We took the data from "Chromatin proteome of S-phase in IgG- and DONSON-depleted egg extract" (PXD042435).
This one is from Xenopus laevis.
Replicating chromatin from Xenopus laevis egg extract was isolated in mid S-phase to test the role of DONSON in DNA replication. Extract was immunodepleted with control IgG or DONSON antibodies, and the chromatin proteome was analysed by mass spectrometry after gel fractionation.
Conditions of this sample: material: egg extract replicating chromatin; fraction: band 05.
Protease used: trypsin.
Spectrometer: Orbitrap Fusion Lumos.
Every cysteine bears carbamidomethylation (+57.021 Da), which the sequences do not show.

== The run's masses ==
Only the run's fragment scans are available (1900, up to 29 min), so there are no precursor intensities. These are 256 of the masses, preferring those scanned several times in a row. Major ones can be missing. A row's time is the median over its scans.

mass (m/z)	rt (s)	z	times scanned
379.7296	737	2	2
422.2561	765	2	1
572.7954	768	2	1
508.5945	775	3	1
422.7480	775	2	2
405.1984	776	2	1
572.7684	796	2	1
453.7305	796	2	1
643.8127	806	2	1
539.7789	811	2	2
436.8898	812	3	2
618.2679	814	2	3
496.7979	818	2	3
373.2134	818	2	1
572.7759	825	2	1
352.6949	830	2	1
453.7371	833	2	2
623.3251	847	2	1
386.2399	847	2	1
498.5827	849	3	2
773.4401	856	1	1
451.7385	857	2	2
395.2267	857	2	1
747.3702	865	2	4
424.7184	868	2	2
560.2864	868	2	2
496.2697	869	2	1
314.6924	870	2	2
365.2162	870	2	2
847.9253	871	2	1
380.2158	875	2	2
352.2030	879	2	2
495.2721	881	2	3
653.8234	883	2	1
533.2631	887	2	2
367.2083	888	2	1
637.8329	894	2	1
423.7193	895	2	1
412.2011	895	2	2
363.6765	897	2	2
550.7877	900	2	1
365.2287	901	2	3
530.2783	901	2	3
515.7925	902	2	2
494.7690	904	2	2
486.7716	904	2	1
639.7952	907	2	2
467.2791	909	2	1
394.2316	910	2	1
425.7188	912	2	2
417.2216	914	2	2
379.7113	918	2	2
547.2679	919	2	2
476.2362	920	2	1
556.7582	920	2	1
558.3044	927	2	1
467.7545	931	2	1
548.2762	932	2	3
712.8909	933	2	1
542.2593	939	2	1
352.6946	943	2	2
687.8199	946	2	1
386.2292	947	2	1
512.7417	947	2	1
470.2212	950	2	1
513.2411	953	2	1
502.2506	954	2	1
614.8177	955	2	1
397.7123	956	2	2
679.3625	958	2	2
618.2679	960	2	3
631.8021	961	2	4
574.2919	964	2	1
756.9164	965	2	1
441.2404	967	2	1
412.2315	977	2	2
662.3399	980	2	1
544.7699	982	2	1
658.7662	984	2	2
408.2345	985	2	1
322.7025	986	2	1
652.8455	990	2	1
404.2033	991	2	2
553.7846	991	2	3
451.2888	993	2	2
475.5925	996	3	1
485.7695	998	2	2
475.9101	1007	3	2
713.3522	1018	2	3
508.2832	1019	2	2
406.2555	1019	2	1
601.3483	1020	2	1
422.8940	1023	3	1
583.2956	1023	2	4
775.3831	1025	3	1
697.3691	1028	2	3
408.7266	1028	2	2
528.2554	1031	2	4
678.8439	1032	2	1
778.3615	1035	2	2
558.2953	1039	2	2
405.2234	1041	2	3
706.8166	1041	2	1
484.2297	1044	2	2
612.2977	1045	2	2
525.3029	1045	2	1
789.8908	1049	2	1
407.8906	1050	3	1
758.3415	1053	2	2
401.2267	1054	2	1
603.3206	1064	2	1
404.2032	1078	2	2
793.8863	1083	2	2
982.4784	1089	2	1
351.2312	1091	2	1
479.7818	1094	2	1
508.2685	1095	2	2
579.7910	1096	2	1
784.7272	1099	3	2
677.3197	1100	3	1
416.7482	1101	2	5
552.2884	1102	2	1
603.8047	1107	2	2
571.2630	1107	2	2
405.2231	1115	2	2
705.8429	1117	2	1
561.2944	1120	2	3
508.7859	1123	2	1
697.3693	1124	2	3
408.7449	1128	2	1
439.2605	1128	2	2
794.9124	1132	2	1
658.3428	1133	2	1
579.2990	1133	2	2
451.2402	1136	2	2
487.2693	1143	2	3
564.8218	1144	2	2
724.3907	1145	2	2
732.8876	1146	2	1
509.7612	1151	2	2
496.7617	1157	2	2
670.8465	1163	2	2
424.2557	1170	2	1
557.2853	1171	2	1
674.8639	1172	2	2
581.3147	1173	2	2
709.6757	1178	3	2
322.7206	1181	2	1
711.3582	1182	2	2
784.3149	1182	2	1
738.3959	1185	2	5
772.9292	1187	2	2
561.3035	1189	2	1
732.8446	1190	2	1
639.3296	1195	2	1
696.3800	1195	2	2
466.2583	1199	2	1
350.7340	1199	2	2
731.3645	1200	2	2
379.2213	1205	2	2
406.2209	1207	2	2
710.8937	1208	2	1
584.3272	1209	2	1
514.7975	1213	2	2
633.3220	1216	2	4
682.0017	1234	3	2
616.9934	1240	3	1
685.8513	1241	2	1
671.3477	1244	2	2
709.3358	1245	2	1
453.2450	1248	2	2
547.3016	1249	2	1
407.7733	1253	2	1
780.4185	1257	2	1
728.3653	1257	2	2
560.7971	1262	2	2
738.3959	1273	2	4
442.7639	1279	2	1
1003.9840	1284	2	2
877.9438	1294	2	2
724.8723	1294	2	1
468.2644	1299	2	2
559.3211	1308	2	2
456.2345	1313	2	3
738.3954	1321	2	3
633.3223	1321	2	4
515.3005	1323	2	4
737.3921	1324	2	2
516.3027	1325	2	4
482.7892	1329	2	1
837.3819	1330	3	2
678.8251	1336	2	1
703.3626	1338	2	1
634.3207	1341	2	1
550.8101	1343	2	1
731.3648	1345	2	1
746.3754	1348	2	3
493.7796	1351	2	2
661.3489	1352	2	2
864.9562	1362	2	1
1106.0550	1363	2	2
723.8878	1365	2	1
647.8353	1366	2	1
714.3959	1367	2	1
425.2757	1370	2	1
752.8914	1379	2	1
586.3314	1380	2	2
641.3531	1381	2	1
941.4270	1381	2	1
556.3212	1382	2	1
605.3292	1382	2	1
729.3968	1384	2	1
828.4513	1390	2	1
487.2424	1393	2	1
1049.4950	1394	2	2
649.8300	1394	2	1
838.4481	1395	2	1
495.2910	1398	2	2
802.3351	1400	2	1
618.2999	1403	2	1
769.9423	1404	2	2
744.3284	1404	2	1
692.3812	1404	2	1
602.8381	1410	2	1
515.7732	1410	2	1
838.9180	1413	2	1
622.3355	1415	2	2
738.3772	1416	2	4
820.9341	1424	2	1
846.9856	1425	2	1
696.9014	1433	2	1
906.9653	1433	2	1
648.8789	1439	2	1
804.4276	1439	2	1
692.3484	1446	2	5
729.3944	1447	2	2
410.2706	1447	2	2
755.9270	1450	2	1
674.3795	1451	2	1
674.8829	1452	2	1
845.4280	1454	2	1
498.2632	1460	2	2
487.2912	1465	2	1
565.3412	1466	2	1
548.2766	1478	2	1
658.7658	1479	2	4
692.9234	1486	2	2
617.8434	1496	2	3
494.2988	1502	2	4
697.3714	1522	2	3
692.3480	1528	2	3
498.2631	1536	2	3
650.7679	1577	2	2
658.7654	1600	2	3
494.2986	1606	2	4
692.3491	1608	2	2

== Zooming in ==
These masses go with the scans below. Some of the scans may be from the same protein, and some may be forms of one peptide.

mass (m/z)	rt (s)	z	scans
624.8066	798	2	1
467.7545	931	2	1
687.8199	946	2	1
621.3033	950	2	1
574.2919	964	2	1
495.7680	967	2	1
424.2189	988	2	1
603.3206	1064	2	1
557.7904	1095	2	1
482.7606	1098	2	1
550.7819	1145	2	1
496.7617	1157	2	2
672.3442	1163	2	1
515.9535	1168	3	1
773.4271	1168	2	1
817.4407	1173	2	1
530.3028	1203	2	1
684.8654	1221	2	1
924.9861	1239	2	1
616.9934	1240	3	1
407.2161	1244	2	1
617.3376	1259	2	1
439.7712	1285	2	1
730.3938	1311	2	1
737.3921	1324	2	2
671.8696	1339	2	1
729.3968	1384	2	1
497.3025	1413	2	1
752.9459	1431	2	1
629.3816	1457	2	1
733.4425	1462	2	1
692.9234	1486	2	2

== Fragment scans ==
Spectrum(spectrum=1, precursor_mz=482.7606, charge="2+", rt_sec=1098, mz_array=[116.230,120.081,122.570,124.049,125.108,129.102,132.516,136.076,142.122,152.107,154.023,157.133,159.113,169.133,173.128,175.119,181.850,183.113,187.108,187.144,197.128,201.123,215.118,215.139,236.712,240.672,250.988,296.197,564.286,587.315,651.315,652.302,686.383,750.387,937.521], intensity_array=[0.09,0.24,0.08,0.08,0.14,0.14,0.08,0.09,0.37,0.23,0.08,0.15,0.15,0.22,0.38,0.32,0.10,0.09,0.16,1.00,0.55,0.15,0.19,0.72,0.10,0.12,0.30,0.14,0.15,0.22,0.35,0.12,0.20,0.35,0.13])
Interpreted peaks: 175.119 -> y1 +R, 564.286 -> y4 +LM[+15.9949]E, 651.315 -> y5 +S, 750.387 -> y6 +V, 215.139 -> b2 +LT, 587.315 -> y5-CH4SO, 686.383 -> y6-CH4SO, 197.128 -> b2-H2O, 296.197 -> b3-H2O, 187.144 -> a2, 159.113 -> VS-CO internal, 173.128 -> TV-CO internal, 183.113 -> TV-H2O internal, 187.108 -> VS internal, 201.123 -> TV internal
Proposed peptide: LTVSLM[+15.9949]ER
Probability correct: 0.80
Protein: Nucleoporin NUP188 (nup188.S, A0A1L8F1N1), if the peptide is right

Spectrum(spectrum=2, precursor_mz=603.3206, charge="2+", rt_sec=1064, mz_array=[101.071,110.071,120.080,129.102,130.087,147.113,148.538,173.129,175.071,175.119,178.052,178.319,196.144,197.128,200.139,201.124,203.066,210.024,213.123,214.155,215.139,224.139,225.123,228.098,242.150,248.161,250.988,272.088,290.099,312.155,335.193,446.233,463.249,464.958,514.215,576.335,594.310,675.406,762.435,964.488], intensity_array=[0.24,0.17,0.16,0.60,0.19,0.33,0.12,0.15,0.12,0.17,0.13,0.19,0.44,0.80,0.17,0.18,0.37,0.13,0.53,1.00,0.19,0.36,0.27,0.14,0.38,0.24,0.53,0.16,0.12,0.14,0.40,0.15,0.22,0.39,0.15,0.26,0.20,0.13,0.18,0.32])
Interpreted peaks: 147.113 -> y1 +K, 248.161 -> y2 +T, 335.193 -> y3 +S, 463.249 -> y4 +Q, 576.335 -> y5 +L, 675.406 -> y6 +V, 762.435 -> y7 +S, 964.488 -> y9 +SD, 242.150 -> b2 +QL, 129.102 -> y1-H2O, 130.087 -> y1-NH3, 224.139 -> b2-H2O, 225.123 -> b2-NH3, 312.155 -> b3-NH3, 514.215 -> b5-NH3, 101.071 -> a1, 214.155 -> a2, 173.129 -> LS-CO internal, 175.071 -> SD-CO internal, 201.124 -> LS internal, 203.066 -> SD internal, 272.088 -> SDS-H2O internal, 290.099 -> SDS internal
Proposed peptide: QLSDSVLQSTK
Probability correct: 0.99
Protein: ETAA1, ATR kinase activator L homeolog (etaa1.L, Q6DFK4)

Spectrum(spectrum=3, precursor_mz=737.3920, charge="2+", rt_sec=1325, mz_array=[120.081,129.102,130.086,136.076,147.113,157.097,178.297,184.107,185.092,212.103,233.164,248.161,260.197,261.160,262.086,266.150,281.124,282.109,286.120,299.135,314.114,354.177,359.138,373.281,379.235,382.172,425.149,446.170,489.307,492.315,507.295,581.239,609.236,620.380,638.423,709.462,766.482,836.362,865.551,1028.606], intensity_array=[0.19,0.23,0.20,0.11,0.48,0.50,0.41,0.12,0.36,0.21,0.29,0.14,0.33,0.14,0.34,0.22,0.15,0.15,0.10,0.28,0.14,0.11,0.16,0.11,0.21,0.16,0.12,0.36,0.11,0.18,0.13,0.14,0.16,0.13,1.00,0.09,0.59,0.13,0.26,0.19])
Interpreted peaks: 147.113 -> y1 +K, 260.197 -> y2 +I, 373.281 -> y3 +L, 638.423 -> y6 +PPA, 709.462 -> y7 +A, 766.482 -> y8 +G, 865.551 -> y9 +V, 1028.606 -> y10 +Y, 185.092 -> b2 +SP, 299.135 -> b3 +N, 446.170 -> b4 +M[+15.9949], 609.236 -> b5 +Y, 836.362 -> b8 +VGA, 129.102 -> y1-H2O, 130.086 -> y1-NH3, 281.124 -> b3-H2O, 282.109 -> b3-NH3, 382.172 -> b4-CH4SO, 157.097 -> a2, 581.239 -> a5, 184.107 -> PN-CO internal, 212.103 -> PN internal, 262.086 -> NM[+15.9949] internal, 266.150 -> APP internal, 359.138 -> PNM[+15.9949] internal, 379.235 -> PPAL internal, 425.149 -> NM[+15.9949]Y internal, 492.315 -> PPALI internal, 136.076 -> imm(Y)
Proposed peptide: SPNM[+15.9949]YVGAPPALIK
Probability correct: 0.99
Protein: Homeotic protein spalt-major (sall4.L, A0A1L8ESQ6)

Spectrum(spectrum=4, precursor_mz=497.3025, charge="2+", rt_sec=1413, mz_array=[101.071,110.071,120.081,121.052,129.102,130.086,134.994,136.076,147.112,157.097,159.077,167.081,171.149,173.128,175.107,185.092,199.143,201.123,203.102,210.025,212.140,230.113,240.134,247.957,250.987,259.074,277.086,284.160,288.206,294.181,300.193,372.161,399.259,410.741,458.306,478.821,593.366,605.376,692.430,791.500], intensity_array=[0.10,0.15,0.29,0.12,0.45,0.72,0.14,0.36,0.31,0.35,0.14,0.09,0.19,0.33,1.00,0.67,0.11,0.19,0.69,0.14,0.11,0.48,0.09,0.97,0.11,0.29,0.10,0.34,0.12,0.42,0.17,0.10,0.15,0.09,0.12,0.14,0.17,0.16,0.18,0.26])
Interpreted peaks: 147.112 -> y1 +K, 294.181 -> y2 +F, 593.366 -> y5 +SLV, 692.430 -> y6 +V, 791.500 -> y7 +V, 203.102 -> b2 +TT, 129.102 -> y1-H2O, 130.086 -> y1-NH3, 185.092 -> b2-H2O, 284.160 -> b3-H2O, 175.107 -> a2, 171.149 -> VV-CO internal, 173.128 -> TV-CO internal, 199.143 -> VV internal, 201.123 -> TV internal, 300.193 -> TVV internal, 399.259 -> VVSL internal, 120.081 -> imm(F)
Proposed peptide: TTVVSLVFK
Probability correct: 0.99
Protein: DNA helicase B (helb.L, A0A1L8GYH3)

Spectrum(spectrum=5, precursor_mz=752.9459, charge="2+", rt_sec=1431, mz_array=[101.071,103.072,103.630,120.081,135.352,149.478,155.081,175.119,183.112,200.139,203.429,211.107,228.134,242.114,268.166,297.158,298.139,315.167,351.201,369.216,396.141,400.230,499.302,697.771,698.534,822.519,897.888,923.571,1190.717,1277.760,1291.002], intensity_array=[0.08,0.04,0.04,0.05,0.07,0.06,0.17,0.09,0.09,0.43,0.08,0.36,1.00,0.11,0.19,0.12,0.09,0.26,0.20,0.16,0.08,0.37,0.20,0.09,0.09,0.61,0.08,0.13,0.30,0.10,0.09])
Interpreted peaks: 175.119 -> y1 +R, 400.230 -> y3 +PQ, 499.302 -> y4 +V, 822.519 -> y7 +PLI, 923.571 -> y8 +T, 1190.717 -> y11 +PGL, 1277.760 -> y12 +S, 228.134 -> b2 +NL, 315.167 -> b3 +S, 211.107 -> b2-NH3, 297.158 -> b3-H2O, 298.139 -> b3-NH3, 200.139 -> a2, 155.081 -> PG internal, 242.114 -> SPG internal, 268.166 -> PGL internal, 369.216 -> PGLT internal, 101.071 -> imm(Q)
Proposed peptide: NLSPGLTPLIVPQR
Probability correct: 0.99
Protein: Homeotic protein spalt-major (sall4.L, A0A1L8ESQ6)

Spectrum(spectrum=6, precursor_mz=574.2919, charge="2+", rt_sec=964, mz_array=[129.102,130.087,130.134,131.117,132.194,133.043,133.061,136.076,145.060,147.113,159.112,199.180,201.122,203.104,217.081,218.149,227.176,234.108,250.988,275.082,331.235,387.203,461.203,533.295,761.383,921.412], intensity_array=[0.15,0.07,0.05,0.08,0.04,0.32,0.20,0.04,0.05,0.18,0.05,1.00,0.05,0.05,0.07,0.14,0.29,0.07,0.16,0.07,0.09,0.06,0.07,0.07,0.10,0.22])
Interpreted peaks: 147.113 -> y1 +K, 218.149 -> y2 +A, 331.235 -> y3 +L, 533.295 -> y5 +SD, 761.383 -> y7 +NN, 921.412 -> y8 +C, 461.203 -> y8²⁺, 227.176 -> b2 +LL, 387.203 -> b3 +C, 129.102 -> y1-H2O, 130.087 -> y1-NH3, 201.122 -> y2-NH3, 199.180 -> a2, 275.082 -> CN internal, 133.043 -> imm(C(cam))
Proposed peptide: LLCNNSDLAK
Probability correct: 0.99
Protein: DNA helicase B (helb.L, A0A1L8GYH3)

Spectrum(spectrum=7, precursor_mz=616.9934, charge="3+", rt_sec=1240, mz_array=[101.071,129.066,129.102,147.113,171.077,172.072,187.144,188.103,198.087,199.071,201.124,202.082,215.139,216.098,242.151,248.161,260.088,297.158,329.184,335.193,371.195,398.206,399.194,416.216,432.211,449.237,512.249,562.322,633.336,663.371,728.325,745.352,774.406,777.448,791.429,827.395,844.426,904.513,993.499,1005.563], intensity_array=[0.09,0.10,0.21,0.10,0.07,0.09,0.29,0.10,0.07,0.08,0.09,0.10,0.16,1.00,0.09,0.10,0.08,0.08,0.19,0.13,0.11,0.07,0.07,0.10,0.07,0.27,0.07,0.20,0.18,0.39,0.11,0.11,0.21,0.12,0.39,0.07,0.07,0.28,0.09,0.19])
Interpreted peaks: 147.113 -> y1 +K, 248.161 -> y2 +T, 335.193 -> y3 +S, 449.237 -> y4 +N, 562.322 -> y5 +I, 663.371 -> y6 +T, 791.429 -> y7 +Q, 904.513 -> y8 +L, 1005.563 -> y9 +T, 216.098 -> b2 +TN, 329.184 -> b3 +L, 416.216 -> b4 +S, 745.352 -> b7 +NTN, 844.426 -> b8 +V, 129.102 -> y1-H2O, 432.211 -> y4-NH3, 774.406 -> y7-NH3, 198.087 -> b2-H2O, 199.071 -> b2-NH3, 398.206 -> b4-H2O, 512.249 -> b5-H2O, 728.325 -> b7-NH3, 827.395 -> b8-NH3, 188.103 -> a2, 187.144 -> TL-CO internal, 201.124 -> LS internal, 202.082 -> SN internal, 215.139 -> TL internal, 242.151 -> LQ internal, 101.071 -> imm(Q)
Proposed peptide: TNLSNTNVTLQTINSTK
Probability correct: 0.99
Protein: a variant or close relative of Homeotic protein spalt-major (sall4.L, A0A1L8ESQ6)

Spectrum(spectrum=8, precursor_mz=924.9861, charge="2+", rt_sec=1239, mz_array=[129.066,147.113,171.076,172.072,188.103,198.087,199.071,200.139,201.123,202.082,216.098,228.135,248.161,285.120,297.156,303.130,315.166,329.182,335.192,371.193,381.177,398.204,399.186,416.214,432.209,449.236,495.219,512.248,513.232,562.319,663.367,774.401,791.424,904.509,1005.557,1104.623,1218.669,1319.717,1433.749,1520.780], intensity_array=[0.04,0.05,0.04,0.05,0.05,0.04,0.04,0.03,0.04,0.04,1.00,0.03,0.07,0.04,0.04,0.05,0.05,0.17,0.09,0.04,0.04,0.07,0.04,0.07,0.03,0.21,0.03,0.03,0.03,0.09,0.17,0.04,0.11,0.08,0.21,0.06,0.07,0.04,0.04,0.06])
The same neutral mass as scan 7, at another charge and at about the same time. The peaks in common include scan 7's y2, y3, y4, y5, y6, y7, y8 and y9.
Interpreted peaks: 147.113 -> y1 +K, 248.161 -> y2 +T, 335.192 -> y3 +S, 449.236 -> y4 +N, 562.319 -> y5 +I, 663.367 -> y6 +T, 791.424 -> y7 +Q, 904.509 -> y8 +L, 1005.557 -> y9 +T, 1104.623 -> y10 +V, 1218.669 -> y11 +N, 1319.717 -> y12 +T, 1433.749 -> y13 +N, 1520.780 -> y14 +S, 216.098 -> b2 +TN, 329.182 -> b3 +L, 416.214 -> b4 +S, 432.209 -> y4-NH3, 774.401 -> y7-NH3, 198.087 -> b2-H2O, 199.071 -> b2-NH3, 398.204 -> b4-H2O, 399.186 -> b4-NH3, 512.248 -> b5-H2O, 513.232 -> b5-NH3, 188.103 -> a2, 200.139 -> NL-CO internal, 201.123 -> LS internal, 202.082 -> SN internal, 228.135 -> NL internal, 285.120 -> SNT-H2O internal, 297.156 -> NLS-H2O internal, 303.130 -> SNT internal, 315.166 -> NLS internal
Proposed peptide: TNLSNTNVTLQTINSTK
Probability correct: 0.99
Protein: a variant or close relative of Homeotic protein spalt-major (sall4.L, A0A1L8ESQ6)

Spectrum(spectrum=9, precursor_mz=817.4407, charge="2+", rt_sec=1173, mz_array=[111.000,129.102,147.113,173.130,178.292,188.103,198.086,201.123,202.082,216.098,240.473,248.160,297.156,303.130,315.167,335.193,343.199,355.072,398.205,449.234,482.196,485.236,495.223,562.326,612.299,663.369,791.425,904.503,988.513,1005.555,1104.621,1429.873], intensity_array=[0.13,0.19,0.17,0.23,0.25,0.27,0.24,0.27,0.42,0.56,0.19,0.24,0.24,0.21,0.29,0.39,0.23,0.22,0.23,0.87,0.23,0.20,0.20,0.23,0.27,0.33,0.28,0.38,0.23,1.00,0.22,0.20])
Relative to scan 8, this peptide measures about 215.09 Da lighter. The peaks in common include scan 8's y3, y4, y5, y6, y7, y8, y9 and y10. Shifted by that mass: that scan's b4 to 201.123 (b2 here).
Interpreted peaks: 147.113 -> y1 +K, 248.160 -> y2 +T, 335.193 -> y3 +S, 449.234 -> y4 +N, 562.326 -> y5 +I, 663.369 -> y6 +T, 791.425 -> y7 +Q, 904.503 -> y8 +L, 1005.555 -> y9 +T, 1104.621 -> y10 +V, 201.123 -> b2 +LS, 315.167 -> b3 +N, 129.102 -> y1-H2O, 297.156 -> b3-H2O, 398.205 -> b4-H2O, 612.299 -> b6-NH3, 173.130 -> a2, 188.103 -> NT-CO internal, 198.086 -> NT-H2O internal, 202.082 -> SN internal, 216.098 -> NT internal, 303.130 -> SNT internal, 343.199 -> TLQ internal
Proposed peptide: LSNTNVTLQTINSTK
Probability correct: 0.99
Protein: Homeotic protein spalt-major (sall4.L, A0A1L8ESQ6)

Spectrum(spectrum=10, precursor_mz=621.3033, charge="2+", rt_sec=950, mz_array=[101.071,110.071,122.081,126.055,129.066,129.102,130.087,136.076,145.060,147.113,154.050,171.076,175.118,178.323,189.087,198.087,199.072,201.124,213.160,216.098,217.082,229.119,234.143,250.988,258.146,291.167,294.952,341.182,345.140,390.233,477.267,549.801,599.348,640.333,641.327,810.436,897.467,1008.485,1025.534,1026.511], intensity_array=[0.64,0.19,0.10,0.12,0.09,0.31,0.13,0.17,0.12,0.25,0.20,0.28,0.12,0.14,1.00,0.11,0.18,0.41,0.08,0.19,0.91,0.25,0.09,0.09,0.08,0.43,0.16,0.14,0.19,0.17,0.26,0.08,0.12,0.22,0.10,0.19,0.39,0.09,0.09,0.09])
Interpreted peaks: 147.113 -> y1 +K, 234.143 -> y2 +S, 291.167 -> y3 +G, 390.233 -> y4 +V, 477.267 -> y5 +S, 640.333 -> y6 +Y, 810.436 -> y8 +GL, 897.467 -> y9 +S, 1025.534 -> y10 +Q, 217.082 -> b2 +SE, 345.140 -> b3 +Q, 129.102 -> y1-H2O, 130.087 -> y1-NH3, 199.072 -> b2-H2O, 189.087 -> a2, 145.060 -> SG internal, 198.087 -> QS-H2O internal, 216.098 -> QS internal, 258.146 -> SGL internal, 101.071 -> imm(Q), 136.076 -> imm(Y)
Proposed peptide: SEQSGLYSVGSK
Probability correct: 0.99
Protein: ETAA1, ATR kinase activator L homeolog (etaa1.L, Q6DFK4)

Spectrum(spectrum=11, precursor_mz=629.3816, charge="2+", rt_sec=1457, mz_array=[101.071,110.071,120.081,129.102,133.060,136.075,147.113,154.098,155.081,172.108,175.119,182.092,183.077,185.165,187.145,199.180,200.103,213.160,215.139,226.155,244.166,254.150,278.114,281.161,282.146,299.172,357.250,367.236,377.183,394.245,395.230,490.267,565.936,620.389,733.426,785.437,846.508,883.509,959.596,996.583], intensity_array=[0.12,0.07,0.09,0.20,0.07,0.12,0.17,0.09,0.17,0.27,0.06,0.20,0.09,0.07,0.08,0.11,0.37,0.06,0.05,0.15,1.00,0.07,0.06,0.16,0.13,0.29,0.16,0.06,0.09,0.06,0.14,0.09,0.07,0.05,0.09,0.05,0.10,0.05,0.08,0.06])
Interpreted peaks: 147.113 -> y1 +K, 244.166 -> y2 +P, 357.250 -> y3 +L, 733.426 -> y6 +NYV, 846.508 -> y7 +L, 959.596 -> y8 +L, 200.103 -> b2 +QA, 299.172 -> b3 +V, 129.102 -> y1-H2O, 226.155 -> y2-H2O, 182.092 -> b2-H2O, 183.077 -> b2-NH3, 281.161 -> b3-H2O, 282.146 -> b3-NH3, 394.245 -> b4-H2O, 395.230 -> b4-NH3, 883.509 -> b8-H2O, 996.583 -> b9-H2O, 101.071 -> a1, 172.108 -> a2, 185.165 -> VL-CO internal, 213.160 -> VL internal, 278.114 -> NY internal, 377.183 -> NYV internal, 490.267 -> LNYV internal, 136.075 -> imm(Y)
Proposed peptide: QAVLLNYVLPK
Probability correct: 0.99
Protein: Zinc finger protein 518A (znf518a.L, A0A1L8FJ56)

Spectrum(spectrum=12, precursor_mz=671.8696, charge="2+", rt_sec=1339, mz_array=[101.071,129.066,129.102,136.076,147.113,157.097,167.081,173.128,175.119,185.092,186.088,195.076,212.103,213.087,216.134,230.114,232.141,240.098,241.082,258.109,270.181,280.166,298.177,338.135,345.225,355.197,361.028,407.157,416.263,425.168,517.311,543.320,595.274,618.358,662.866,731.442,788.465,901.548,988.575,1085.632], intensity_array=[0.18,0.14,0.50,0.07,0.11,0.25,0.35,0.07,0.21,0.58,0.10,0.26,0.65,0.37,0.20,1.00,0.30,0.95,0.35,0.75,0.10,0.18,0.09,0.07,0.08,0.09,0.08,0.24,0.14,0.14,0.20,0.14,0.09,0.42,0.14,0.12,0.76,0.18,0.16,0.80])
Interpreted peaks: 175.119 -> y1 +R, 232.141 -> y2 +G, 345.225 -> y3 +I, 416.263 -> y4 +A, 517.311 -> y5 +T, 618.358 -> y6 +T, 731.442 -> y7 +L, 788.465 -> y8 +G, 901.548 -> y9 +L, 988.575 -> y10 +S, 1085.632 -> y11 +P, 543.320 -> y11²⁺, 258.109 -> b2 +QE, 240.098 -> b2-H2O, 241.082 -> b2-NH3, 338.135 -> b3-NH3, 425.168 -> b4-NH3, 595.274 -> b6-NH3, 101.071 -> a1, 230.114 -> a2, 662.866 -> precursor-H2O²⁺, 157.097 -> PS-CO internal, 167.081 -> PS-H2O internal, 185.092 -> PS internal, 280.166 -> PSL-H2O internal, 298.177 -> PSL internal, 355.197 -> PSLG internal
Proposed peptide: QEPSLGLTTAIGR
Probability correct: 0.99
Protein: Homeotic protein spalt-major (sall4.L, A0A1L8ESQ6)

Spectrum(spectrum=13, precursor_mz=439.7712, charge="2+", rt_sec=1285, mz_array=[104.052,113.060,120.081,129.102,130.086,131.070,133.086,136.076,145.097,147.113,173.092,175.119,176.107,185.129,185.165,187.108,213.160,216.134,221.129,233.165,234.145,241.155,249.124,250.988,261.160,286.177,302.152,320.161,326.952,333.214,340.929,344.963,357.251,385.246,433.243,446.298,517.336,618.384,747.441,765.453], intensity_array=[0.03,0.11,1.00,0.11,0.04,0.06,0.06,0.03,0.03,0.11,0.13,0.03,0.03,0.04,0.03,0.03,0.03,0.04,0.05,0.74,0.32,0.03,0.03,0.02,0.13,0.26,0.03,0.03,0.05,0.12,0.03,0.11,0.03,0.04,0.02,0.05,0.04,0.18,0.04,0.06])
Interpreted peaks: 147.113 -> y1 +K, 234.145 -> y2 +S, 333.214 -> y3 +V, 446.298 -> y4 +L, 517.336 -> y5 +A, 618.384 -> y6 +T, 765.453 -> y7 +F, 261.160 -> b2 +LF, 433.243 -> b4 +TA, 129.102 -> y1-H2O, 130.086 -> y1-NH3, 216.134 -> y2-H2O, 747.441 -> y7-H2O, 233.165 -> a2, 145.097 -> TA-CO internal, 173.092 -> TA internal, 185.129 -> AL internal, 185.165 -> LV-CO internal, 187.108 -> VS internal, 213.160 -> LV internal, 221.129 -> FT-CO internal, 249.124 -> FT internal, 286.177 -> TAL internal, 302.152 -> FTA-H2O internal, 320.161 -> FTA internal, 385.246 -> TALV internal, 120.081 -> imm(F)
Proposed peptide: LFTALVSK
Probability correct: 0.99
Protein: Nucleoporin NUP188 (nup188.S, A0A1L8F1N1)

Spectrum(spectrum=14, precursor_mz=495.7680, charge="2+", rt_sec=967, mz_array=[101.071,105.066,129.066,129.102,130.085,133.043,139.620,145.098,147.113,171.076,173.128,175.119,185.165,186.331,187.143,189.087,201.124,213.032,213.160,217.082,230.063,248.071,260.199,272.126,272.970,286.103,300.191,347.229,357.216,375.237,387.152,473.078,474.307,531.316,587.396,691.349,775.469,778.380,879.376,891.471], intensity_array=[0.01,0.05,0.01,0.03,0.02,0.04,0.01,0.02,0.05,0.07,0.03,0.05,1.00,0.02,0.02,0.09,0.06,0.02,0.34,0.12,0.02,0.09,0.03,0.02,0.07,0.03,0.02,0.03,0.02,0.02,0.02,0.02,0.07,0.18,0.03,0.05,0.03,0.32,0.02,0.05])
Interpreted peaks: 147.113 -> y1 +K, 260.199 -> y2 +L, 347.229 -> y3 +S, 531.316 -> y5 +PS, 691.349 -> y6 +C, 778.380 -> y7 +S, 891.471 -> y8 +L, 213.160 -> b2 +VL, 300.191 -> b3 +S, 129.102 -> y1-H2O, 130.085 -> y1-NH3, 185.165 -> a2, 173.128 -> LS-CO internal, 201.124 -> LS internal, 248.071 -> SC internal, 272.126 -> PSS internal, 133.043 -> imm(C(cam))
Proposed peptide: VLSCPSSLK
Probability correct: 0.99
Protein: Homeotic protein spalt-major (sall4.L, A0A1L8ESQ6)

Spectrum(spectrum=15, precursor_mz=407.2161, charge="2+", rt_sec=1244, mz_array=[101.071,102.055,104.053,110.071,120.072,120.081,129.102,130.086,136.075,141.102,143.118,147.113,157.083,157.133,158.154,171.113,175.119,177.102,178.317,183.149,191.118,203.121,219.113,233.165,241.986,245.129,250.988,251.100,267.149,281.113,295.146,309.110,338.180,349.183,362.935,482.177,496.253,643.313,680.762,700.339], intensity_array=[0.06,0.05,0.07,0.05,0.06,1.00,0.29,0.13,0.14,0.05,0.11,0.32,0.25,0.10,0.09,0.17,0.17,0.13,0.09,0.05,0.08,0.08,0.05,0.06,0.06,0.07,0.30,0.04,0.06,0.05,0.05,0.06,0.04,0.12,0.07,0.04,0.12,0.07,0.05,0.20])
Interpreted peaks: 175.119 -> y1 +R, 349.183 -> y3 +SS, 496.253 -> y4 +F, 643.313 -> y5 +F, 700.339 -> y6 +G, 171.113 -> b2 +IG, 143.118 -> a2, 267.149 -> FF-CO internal, 295.146 -> FF internal, 120.081 -> imm(F)
Proposed peptide: IGFFSSR
Probability correct: 0.85
Protein: Histone-lysine N-methyltransferase EHMT1 isoform X1 (ehmt1.L, A0A8J0TFV3)

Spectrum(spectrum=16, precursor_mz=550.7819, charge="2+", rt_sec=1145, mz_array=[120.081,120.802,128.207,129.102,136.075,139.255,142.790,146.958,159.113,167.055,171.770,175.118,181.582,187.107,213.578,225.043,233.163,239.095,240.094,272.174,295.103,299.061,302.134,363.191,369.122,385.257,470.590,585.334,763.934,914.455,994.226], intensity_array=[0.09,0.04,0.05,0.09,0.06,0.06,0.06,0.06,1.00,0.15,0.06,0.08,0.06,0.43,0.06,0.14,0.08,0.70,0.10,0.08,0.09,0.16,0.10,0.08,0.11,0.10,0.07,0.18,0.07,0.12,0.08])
Interpreted peaks: 175.118 -> y1 +R, 272.174 -> y2 +P, 385.257 -> y3 +L, 585.334 -> y5 +AE, 914.455 -> y8 +DDV, 187.107 -> b2 +SV, 302.134 -> b3 +D, 159.113 -> a2
Proposed peptide: SVDDVAELPR
Probability correct: 0.99
Protein: Zinc finger protein 518A (znf518a.L, A0A1L8FJ56)

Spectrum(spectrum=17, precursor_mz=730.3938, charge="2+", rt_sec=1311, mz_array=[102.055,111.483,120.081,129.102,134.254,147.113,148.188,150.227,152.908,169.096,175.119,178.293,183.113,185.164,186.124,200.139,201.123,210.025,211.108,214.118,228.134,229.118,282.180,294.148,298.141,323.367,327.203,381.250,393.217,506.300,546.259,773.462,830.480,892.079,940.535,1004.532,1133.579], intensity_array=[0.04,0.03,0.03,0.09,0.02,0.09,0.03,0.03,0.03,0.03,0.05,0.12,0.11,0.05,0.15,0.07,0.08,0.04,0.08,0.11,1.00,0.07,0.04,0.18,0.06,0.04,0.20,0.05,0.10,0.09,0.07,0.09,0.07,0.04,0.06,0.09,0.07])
Interpreted peaks: 147.113 -> y1 +K, 294.148 -> y2 +M[+15.9949], 393.217 -> y3 +V, 506.300 -> y4 +L, 773.462 -> y7 +PGL, 830.480 -> y8 +G, 1133.579 -> y11 +ESS, 228.134 -> b2 +IN, 327.203 -> b3 +V, 129.102 -> y1-H2O, 211.108 -> b2-NH3, 200.139 -> a2, 186.124 -> NV-CO internal, 201.123 -> VE-CO internal, 214.118 -> NV internal, 229.118 -> VE internal, 381.250 -> PGLL internal, 102.055 -> imm(E)
Proposed peptide: INVESSGPGLLVM[+15.9949]K
Probability correct: 0.99
Protein: DNA helicase B (helb.L, A0A1L8GYH3)

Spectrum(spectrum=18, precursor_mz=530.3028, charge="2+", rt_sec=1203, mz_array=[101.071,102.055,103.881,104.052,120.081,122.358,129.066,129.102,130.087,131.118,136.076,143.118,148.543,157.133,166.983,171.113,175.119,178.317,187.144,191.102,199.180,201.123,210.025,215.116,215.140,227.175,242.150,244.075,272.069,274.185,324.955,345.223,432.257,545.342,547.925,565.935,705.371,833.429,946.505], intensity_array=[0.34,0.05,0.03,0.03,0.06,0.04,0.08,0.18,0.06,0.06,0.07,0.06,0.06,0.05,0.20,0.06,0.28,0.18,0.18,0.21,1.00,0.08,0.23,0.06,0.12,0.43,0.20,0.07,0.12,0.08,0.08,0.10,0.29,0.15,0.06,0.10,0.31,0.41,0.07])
Interpreted peaks: 175.119 -> y1 +R, 274.185 -> y2 +V, 345.223 -> y3 +A, 432.257 -> y4 +S, 545.342 -> y5 +L, 705.371 -> y6 +C, 833.429 -> y7 +Q, 946.505 -> y8 +L, 227.175 -> b2 +IL, 199.180 -> a2, 143.118 -> AV-CO internal, 171.113 -> AV internal, 201.123 -> LS internal, 242.150 -> LQ internal, 101.071 -> imm(Q)
Proposed peptide: ILQCLSAVR
Probability correct: 0.99
Protein: Nucleoporin NUP188 (nup188.S, A0A1L8F1N1)

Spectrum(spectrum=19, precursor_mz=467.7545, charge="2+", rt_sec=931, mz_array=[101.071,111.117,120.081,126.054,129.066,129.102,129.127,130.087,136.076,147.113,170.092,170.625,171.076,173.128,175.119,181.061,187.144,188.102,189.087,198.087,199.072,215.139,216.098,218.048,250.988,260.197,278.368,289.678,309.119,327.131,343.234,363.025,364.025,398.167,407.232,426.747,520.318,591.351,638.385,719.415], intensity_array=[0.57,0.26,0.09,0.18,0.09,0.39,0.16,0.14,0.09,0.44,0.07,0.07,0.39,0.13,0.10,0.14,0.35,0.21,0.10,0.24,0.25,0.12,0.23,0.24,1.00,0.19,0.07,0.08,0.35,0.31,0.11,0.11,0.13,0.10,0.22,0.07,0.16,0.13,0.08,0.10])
Interpreted peaks: 147.113 -> y1 +K, 260.197 -> y2 +L, 407.232 -> y3 +M[+15.9949], 520.318 -> y4 +L, 591.351 -> y5 +A, 719.415 -> y6 +Q, 216.098 -> b2 +QS, 129.102 -> y1-H2O, 130.087 -> y1-NH3, 343.234 -> y3-CH4SO, 198.087 -> b2-H2O, 199.072 -> b2-NH3, 327.131 -> b3-NH3, 398.167 -> b4-NH3, 101.071 -> a1, 188.102 -> a2
Proposed peptide: QSQALM[+15.9949]LK
Probability correct: 0.99
Protein: Nucleoporin NUP188 (nup188.S, A0A1L8F1N1)

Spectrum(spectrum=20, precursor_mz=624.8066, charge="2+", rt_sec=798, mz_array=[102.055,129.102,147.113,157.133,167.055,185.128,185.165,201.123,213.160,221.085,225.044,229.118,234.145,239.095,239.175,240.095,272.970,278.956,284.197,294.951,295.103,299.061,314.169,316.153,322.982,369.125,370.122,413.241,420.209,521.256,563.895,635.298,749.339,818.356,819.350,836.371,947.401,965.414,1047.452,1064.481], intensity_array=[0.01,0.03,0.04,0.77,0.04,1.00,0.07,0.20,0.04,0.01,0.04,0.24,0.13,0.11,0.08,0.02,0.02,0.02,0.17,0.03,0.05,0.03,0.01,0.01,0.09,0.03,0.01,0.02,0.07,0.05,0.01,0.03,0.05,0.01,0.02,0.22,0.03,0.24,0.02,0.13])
Interpreted peaks: 147.113 -> y1 +K, 234.145 -> y2 +S, 420.209 -> y4 +GE, 521.256 -> y5 +T, 635.298 -> y6 +N, 749.339 -> y7 +N, 836.371 -> y8 +S, 965.414 -> y9 +E, 1064.481 -> y10 +V, 185.128 -> b2 +AL, 284.197 -> b3 +V, 413.241 -> b4 +E, 129.102 -> y1-H2O, 818.356 -> y8-H2O, 819.350 -> y8-NH3, 947.401 -> y9-H2O, 1047.452 -> y10-NH3, 157.133 -> a2, 185.165 -> LV-CO internal, 201.123 -> VE-CO internal, 213.160 -> LV internal, 229.118 -> VE internal, 102.055 -> imm(E)
Proposed peptide: ALVESNNTGESK
Probability correct: 0.99
Protein: Nucleoporin NUP188 (nup188.S, A0A1L8F1N1)

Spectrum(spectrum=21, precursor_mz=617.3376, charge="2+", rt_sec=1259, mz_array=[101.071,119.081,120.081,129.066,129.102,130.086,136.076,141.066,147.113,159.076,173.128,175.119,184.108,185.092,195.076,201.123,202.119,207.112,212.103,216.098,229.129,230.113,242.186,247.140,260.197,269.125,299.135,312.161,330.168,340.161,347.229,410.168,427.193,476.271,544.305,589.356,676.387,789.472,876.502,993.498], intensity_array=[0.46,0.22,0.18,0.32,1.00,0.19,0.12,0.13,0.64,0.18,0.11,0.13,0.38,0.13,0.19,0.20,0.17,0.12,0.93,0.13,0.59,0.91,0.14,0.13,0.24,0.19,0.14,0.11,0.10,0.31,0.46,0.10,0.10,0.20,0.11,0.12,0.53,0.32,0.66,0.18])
Interpreted peaks: 147.113 -> y1 +K, 260.197 -> y2 +L, 347.229 -> y3 +S, 476.271 -> y4 +E, 589.356 -> y5 +L, 676.387 -> y6 +S, 789.472 -> y7 +L, 876.502 -> y8 +S, 129.066 -> b2 +AG, 230.113 -> b3 +T, 129.102 -> y1-H2O, 130.086 -> y1-NH3, 242.186 -> y2-H2O, 544.305 -> y10-H2O²⁺, 212.103 -> b3-H2O, 340.161 -> b4-H2O, 427.193 -> b5-H2O, 101.071 -> a2, 202.119 -> a3, 141.066 -> GT-H2O internal, 159.076 -> GT internal, 173.128 -> SL-CO internal, 201.123 -> SL internal, 216.098 -> QS internal, 330.168 -> SLE internal
Proposed peptide: AGTQSLSLESLK
Probability correct: 0.99
Protein: Homeotic protein spalt-major (sall4.L, A0A1L8ESQ6)

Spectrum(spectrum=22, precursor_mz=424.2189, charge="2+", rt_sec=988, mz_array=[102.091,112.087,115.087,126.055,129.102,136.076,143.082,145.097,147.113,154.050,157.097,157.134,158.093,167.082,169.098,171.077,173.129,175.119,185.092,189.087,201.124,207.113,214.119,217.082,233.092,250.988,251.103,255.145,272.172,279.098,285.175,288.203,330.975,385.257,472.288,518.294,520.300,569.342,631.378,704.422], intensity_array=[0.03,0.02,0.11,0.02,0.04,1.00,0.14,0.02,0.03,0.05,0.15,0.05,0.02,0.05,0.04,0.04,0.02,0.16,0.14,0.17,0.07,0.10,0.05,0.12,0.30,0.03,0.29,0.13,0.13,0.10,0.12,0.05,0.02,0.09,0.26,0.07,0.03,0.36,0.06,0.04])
Interpreted peaks: 175.119 -> y1 +R, 272.172 -> y2 +P, 385.257 -> y3 +L, 472.288 -> y4 +S, 569.342 -> y5 +P, 285.175 -> y5²⁺, 279.098 -> b2 +YD, 158.093 -> y1-NH3, 255.145 -> y2-NH3, 251.103 -> a2, 157.097 -> PS-CO internal, 167.082 -> PS-H2O internal, 173.129 -> SL-CO internal, 185.092 -> PS internal, 201.124 -> SL internal, 112.087 -> imm(R-NH3), 136.076 -> imm(Y)
Proposed peptide: YDPSLPR
Probability correct: 0.98
Protein: Nucleoporin NUP188 (nup188.S, A0A1L8F1N1)

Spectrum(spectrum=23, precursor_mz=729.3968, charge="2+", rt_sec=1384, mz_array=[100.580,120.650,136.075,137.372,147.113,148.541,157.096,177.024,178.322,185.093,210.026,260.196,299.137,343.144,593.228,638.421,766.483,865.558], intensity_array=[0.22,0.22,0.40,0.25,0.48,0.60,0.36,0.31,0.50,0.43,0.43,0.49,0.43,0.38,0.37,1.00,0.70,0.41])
Relative to scan 3, the neutral mass is about 15.99 Da lighter. Recurring here: that scan's b2, b3, y1, y2, y6, y8 and y9.
Interpreted peaks: 147.113 -> y1 +K, 260.196 -> y2 +I, 638.421 -> y6, 766.483 -> y8 +GA, 865.558 -> y9 +V, 185.093 -> b2 +SP, 299.137 -> b3 +N, 593.228 -> b5 +MY, 157.096 -> a2, 343.144 -> PNM internal, 136.075 -> imm(Y)
Proposed peptide: SPNMYVGAPPALIK
Probability correct: 0.99
Protein: Homeotic protein spalt-major (sall4.L, A0A1L8ESQ6)

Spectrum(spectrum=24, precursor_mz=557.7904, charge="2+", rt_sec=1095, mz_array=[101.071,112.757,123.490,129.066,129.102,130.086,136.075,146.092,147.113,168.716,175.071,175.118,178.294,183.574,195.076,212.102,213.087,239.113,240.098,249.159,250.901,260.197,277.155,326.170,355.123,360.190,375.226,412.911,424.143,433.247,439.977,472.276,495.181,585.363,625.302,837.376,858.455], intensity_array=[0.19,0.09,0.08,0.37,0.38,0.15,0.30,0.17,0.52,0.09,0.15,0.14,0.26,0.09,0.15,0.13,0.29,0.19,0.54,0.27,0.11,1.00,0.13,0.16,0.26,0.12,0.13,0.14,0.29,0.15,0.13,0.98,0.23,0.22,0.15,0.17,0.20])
Interpreted peaks: 147.113 -> y1 +K, 260.197 -> y2 +L, 375.226 -> y3 +D, 472.276 -> y4 +P, 585.363 -> y5 +L, 858.455 -> y8 +DSA, 129.102 -> y1-H2O, 130.086 -> y1-NH3, 239.113 -> b2-H2O, 240.098 -> b2-NH3, 355.123 -> b3-NH3, 837.376 -> b8-H2O, 101.071 -> a1, 213.087 -> PD internal, 326.170 -> LPD internal
Proposed peptide: QQDSALPDLK
Probability correct: 0.99
Protein: Histone-lysine N-methyltransferase EHMT1 isoform X1 (ehmt1.L, A0A8J0TFV3)

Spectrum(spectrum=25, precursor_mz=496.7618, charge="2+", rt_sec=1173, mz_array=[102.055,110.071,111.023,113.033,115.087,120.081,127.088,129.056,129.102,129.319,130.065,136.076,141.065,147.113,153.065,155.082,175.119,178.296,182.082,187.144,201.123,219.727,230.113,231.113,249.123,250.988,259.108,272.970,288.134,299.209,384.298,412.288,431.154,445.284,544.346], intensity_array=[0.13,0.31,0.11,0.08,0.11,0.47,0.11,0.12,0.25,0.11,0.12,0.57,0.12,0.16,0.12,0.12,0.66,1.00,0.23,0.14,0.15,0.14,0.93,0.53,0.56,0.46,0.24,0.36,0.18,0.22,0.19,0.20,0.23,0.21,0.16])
Interpreted peaks: none made
Proposed peptide: not identified

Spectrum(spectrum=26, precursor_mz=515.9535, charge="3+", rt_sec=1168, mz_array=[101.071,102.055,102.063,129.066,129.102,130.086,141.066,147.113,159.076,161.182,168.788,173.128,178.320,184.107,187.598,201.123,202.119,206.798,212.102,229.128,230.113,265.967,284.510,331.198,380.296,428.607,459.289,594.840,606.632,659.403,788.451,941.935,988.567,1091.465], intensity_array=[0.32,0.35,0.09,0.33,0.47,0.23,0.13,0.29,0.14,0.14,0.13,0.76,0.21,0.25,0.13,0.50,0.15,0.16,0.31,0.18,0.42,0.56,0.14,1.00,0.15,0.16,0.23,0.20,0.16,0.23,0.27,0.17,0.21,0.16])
Relative to scan 21, the neutral mass is about 312.18 Da heavier. Recurring here: that scan's b2, b3 and y1. Shifted by that mass: that scan's y3 to 659.403 (y6 here), y4 to 788.451 (y7 here), y6 to 988.567 (y9 here).
Interpreted peaks: 147.113 -> y1 +K, 331.198 -> y3 +PS, 459.289 -> y4 +K, 659.403 -> y6 +SL, 788.451 -> y7 +E, 988.567 -> y9 +SL, 594.840 -> y11²⁺ +SL, 129.066 -> b2 +AG, 230.113 -> b3 +T, 129.102 -> y1-H2O, 130.086 -> y1-NH3, 212.102 -> b3-H2O, 101.071 -> a2, 202.119 -> a3, 141.066 -> GT-H2O internal, 159.076 -> GT internal, 173.128 -> SL-CO internal, 201.123 -> SL internal, 102.055 -> imm(E)
Proposed peptide: AGTQSLSLESLKPSK
Probability correct: 0.99
Protein: Homeotic protein spalt-major (sall4.L, A0A1L8ESQ6)

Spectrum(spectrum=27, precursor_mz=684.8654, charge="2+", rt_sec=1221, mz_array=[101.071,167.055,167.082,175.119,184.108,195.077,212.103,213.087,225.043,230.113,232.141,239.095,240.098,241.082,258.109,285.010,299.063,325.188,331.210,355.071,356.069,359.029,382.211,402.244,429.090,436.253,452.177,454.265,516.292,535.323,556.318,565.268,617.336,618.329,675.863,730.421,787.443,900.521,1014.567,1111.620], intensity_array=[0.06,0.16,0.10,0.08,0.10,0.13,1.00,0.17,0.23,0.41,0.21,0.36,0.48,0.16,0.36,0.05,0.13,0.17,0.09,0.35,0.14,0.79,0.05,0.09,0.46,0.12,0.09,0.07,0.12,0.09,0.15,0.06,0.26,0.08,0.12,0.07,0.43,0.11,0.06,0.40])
Interpreted peaks: 175.119 -> y1 +R, 232.141 -> y2 +G, 331.210 -> y3 +V, 402.244 -> y4 +A, 516.292 -> y5 +N, 617.336 -> y6 +T, 730.421 -> y7 +L, 787.443 -> y8 +G, 900.521 -> y9 +L, 1014.567 -> y10 +N, 1111.620 -> y11 +P, 556.318 -> y11²⁺, 258.109 -> b2 +QE, 240.098 -> b2-H2O, 241.082 -> b2-NH3, 452.177 -> b4-NH3, 565.268 -> b5-NH3, 101.071 -> a1, 230.113 -> a2, 675.863 -> precursor-H2O²⁺, 184.108 -> PN-CO internal, 212.103 -> PN internal, 325.188 -> PNL internal, 382.211 -> PNLG internal
Proposed peptide: QEPNLGLTNAVGR
Probability correct: 0.99
Protein: a variant or close relative of Homeotic protein spalt-major (sall4.L, A0A1L8ESQ6)

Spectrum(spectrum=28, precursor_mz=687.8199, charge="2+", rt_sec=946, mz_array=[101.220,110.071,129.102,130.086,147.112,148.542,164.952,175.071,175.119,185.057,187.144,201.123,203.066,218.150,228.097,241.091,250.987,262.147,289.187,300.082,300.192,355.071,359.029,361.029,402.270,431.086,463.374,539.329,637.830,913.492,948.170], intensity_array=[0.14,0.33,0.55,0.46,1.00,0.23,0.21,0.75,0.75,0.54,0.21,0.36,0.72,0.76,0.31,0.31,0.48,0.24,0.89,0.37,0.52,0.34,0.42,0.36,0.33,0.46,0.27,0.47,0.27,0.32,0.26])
Interpreted peaks: 147.112 -> y1 +K, 218.150 -> y2 +A, 289.187 -> y3 +A, 402.270 -> y4 +L, 539.329 -> y5 +H, 913.492 -> y8 +TCL, 203.066 -> b2 +DS, 129.102 -> y1-H2O, 130.086 -> y1-NH3, 201.123 -> y2-NH3, 185.057 -> b2-H2O, 300.082 -> b3-H2O, 175.071 -> a2, 110.071 -> imm(H)
Proposed peptide: DSDGSTCLHLAAK
Probability correct: 0.99
Protein: Histone-lysine N-methyltransferase EHMT1 isoform X1 (ehmt1.L, A0A8J0TFV3)

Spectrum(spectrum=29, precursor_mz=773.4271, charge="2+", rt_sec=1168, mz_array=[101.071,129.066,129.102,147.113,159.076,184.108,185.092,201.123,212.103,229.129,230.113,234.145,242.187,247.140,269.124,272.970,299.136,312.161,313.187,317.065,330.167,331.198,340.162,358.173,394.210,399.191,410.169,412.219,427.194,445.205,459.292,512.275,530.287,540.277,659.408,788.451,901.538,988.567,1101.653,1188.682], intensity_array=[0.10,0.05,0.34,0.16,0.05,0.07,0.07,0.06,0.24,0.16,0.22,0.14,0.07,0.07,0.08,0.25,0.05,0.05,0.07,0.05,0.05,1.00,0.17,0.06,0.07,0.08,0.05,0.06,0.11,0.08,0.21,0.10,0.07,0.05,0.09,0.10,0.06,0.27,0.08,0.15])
The same neutral mass as scan 26, at another charge and at about the same time. Shared peaks include that scan's b2, b3, y1, y3, y4, y6, y7 and y9.
Interpreted peaks: 147.113 -> y1 +K, 234.145 -> y2 +S, 331.198 -> y3 +P, 459.292 -> y4 +K, 659.408 -> y6 +SL, 788.451 -> y7 +E, 901.538 -> y8 +L, 988.567 -> y9 +S, 1101.653 -> y10 +L, 1188.682 -> y11 +S, 129.066 -> b2 +AG, 230.113 -> b3 +T, 358.173 -> b4 +Q, 445.205 -> b5 +S, 129.102 -> y1-H2O, 313.187 -> y3-H2O, 212.103 -> b3-H2O, 340.162 -> b4-H2O, 427.194 -> b5-H2O, 540.277 -> b6-H2O, 101.071 -> a2, 159.076 -> GT internal, 185.092 -> PS internal, 201.123 -> SL internal, 242.187 -> LK internal, 330.167 -> SLE internal
Proposed peptide: AGTQSLSLESLKPSK
Probability correct: 0.99
Protein: Homeotic protein spalt-major (sall4.L, A0A1L8ESQ6)

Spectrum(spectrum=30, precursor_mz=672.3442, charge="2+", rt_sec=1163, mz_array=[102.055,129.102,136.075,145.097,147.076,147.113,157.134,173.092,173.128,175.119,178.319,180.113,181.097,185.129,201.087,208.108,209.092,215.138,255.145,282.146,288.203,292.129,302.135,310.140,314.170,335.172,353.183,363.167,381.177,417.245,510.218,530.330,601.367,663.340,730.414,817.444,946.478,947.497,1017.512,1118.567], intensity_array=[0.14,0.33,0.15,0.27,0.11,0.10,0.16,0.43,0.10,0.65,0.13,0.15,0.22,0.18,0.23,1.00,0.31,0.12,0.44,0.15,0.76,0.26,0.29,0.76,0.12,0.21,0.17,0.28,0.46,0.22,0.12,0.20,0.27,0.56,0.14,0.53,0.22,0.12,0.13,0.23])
Interpreted peaks: 175.119 -> y1 +R, 288.203 -> y2 +L, 417.245 -> y3 +E, 530.330 -> y4 +L, 601.367 -> y5 +A, 730.414 -> y6 +E, 817.444 -> y7 +S, 946.478 -> y8 +E, 1017.512 -> y9 +A, 1118.567 -> y10 +T, 208.108 -> b2-H2O, 209.092 -> b2-NH3, 310.140 -> b3-NH3, 381.177 -> b4-NH3, 510.218 -> b5-NH3, 663.340 -> precursor-H2O²⁺, 145.097 -> TA-CO internal, 157.134 -> AL-CO internal, 173.092 -> TA internal, 185.129 -> AL internal, 201.087 -> AE internal, 302.135 -> TAE internal, 314.170 -> EAL internal, 102.055 -> imm(E)
Proposed peptide: QPTAESEALELR
Probability correct: 0.99
Protein: Nucleoporin NUP188 (nup188.S, A0A1L8F1N1)

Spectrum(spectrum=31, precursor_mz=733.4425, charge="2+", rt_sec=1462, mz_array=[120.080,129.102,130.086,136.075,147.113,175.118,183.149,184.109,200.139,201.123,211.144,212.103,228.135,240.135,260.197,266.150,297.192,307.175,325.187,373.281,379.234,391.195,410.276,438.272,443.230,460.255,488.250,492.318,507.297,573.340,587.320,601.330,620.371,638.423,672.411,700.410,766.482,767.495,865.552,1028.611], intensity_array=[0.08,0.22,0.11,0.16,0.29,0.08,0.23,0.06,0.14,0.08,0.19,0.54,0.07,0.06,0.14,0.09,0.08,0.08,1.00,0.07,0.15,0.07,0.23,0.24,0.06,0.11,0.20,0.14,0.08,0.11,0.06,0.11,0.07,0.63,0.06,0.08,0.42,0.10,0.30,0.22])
Interpreted peaks: 147.113 -> y1 +K, 260.197 -> y2 +I, 373.281 -> y3 +L, 638.423 -> y6 +PPA, 766.482 -> y8 +GA, 865.552 -> y9 +V, 1028.611 -> y10 +Y, 211.144 -> b2 +LP, 325.187 -> b3 +N, 438.272 -> b4 +L, 601.330 -> b5 +Y, 129.102 -> y1-H2O, 130.086 -> y1-NH3, 307.175 -> b3-H2O, 183.149 -> a2, 297.192 -> a3, 410.276 -> a4, 573.340 -> a5, 184.109 -> PN-CO internal, 200.139 -> NL-CO internal, 212.103 -> PN internal, 228.135 -> NL internal, 266.150 -> APP internal, 379.234 -> PPAL internal, 391.195 -> NLY internal, 488.250 -> PNLY internal, 492.318 -> PPALI internal, 587.320 -> PNLYV internal, 136.075 -> imm(Y)
Proposed peptide: LPNLYVGAPPALIK
Probability correct: 0.99
Protein: a variant or close relative of Homeotic protein spalt-major (sall4.L, A0A1L8ESQ6)

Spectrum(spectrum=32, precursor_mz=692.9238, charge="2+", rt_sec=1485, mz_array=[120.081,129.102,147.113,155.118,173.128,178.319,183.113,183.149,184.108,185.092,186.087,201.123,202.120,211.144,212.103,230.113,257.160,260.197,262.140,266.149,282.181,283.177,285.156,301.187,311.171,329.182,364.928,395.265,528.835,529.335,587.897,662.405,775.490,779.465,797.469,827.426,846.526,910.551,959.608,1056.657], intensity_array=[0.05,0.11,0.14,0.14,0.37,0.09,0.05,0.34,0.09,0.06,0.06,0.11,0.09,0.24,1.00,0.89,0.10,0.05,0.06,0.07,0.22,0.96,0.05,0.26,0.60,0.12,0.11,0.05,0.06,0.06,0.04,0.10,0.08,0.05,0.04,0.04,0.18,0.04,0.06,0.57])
Interpreted peaks: 147.113 -> y1 +K, 260.197 -> y2 +L, 662.405 -> y6, 775.490 -> y7 +L, 846.526 -> y8 +A, 959.608 -> y9 +L, 1056.657 -> y10 +P, 528.835 -> y10²⁺, 230.113 -> b3 +AGT, 329.182 -> b4 +V, 129.102 -> y1-H2O, 212.103 -> b3-H2O, 311.171 -> b4-H2O, 202.120 -> a3, 301.187 -> a4, 173.128 -> TV-CO internal, 183.113 -> TV-H2O internal, 183.149 -> PL-CO internal, 201.123 -> TV internal, 211.144 -> PL internal, 282.181 -> PLA internal, 395.265 -> PLAL internal, 529.335 -> y10²⁺ M+1
Proposed peptide: AGTVPLALTTSLLK
Probability correct: 0.99
Protein: Homeotic protein spalt-major (sall4.L, A0A1L8ESQ6)

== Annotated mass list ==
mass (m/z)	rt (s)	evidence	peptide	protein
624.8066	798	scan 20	ALVESNNTGESK	nup188.S
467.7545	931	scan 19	QSQALM[+15.9949]LK	nup188.S
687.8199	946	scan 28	DSDGSTCLHLAAK	ehmt1.L
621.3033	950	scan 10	SEQSGLYSVGSK	etaa1.L
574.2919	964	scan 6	LLCNNSDLAK	helb.L
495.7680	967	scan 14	VLSCPSSLK	sall4.L
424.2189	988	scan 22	YDPSLPR	nup188.S
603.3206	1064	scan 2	QLSDSVLQSTK	etaa1.L
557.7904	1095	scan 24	QQDSALPDLK	ehmt1.L
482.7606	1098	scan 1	LTVSLM[+15.9949]ER (uncertain)	nup188.S, if the peptide is right
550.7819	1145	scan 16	SVDDVAELPR	znf518a.L
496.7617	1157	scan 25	not assigned	-
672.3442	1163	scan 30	QPTAESEALELR	nup188.S
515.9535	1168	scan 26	AGTQSLSLESLKPSK	sall4.L
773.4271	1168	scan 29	AGTQSLSLESLKPSK	sall4.L
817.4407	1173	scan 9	LSNTNVTLQTINSTK	sall4.L
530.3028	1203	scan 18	ILQCLSAVR	nup188.S
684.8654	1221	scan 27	QEPNLGLTNAVGR	a variant or close relative of sall4.L
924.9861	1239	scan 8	TNLSNTNVTLQTINSTK	a variant or close relative of sall4.L
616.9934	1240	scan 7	TNLSNTNVTLQTINSTK	a variant or close relative of sall4.L
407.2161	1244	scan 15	IGFFSSR	ehmt1.L
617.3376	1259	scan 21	AGTQSLSLESLK	sall4.L
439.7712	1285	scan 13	LFTALVSK	nup188.S
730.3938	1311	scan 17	INVESSGPGLLVM[+15.9949]K	helb.L
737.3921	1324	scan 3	SPNM[+15.9949]YVGAPPALIK	sall4.L
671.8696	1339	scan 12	QEPSLGLTTAIGR	sall4.L
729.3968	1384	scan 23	SPNMYVGAPPALIK	sall4.L
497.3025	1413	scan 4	TTVVSLVFK	helb.L
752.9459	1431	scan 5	NLSPGLTPLIVPQR	sall4.L
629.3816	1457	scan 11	QAVLLNYVLPK	znf518a.L
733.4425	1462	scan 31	LPNLYVGAPPALIK	a variant or close relative of sall4.L
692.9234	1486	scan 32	AGTVPLALTTSLLK	sall4.L

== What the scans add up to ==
- Scans 2 and 10: 2 peptides of ETAA1, ATR kinase activator L homeolog (etaa1.L, Q6DFK4). These scans cover residues 374-385 and 769-779 of its 820 residues.
- Scans 3, 5, 7, 8, 9, 12, 14, 21, 23, 26, 27, 29, 31 and 32: 11 peptides of Homeotic protein spalt-major (sall4.L, A0A1L8ESQ6) or of its close relatives.
- Scans 4, 6 and 17: 3 peptides of DNA helicase B (helb.L, A0A1L8GYH3). These scans cover residues 180-193, 463-471 and 585-594 of its 1071 residues.
- Scans 11 and 16: 2 peptides of Zinc finger protein 518A (znf518a.L, A0A1L8FJ56). These scans cover residues 1020-1030 and 1182-1191 of its 1384 residues.
- Scans 13, 18, 19, 20, 22 and 30: 6 peptides of Nucleoporin NUP188 (nup188.S, A0A1L8F1N1). These scans cover residues 116-123, 450-457, 857-863, 1425-1433, 1523-1534 and 1624-1635 of its 1739 residues. Scan 1 may belong here too.
- Scans 15, 24 and 28: 3 peptides of Histone-lysine N-methyltransferase EHMT1 isoform X1 (ehmt1.L, A0A8J0TFV3). These scans cover residues 245-254, 873-885 and 1257-1263 of its 1332 residues.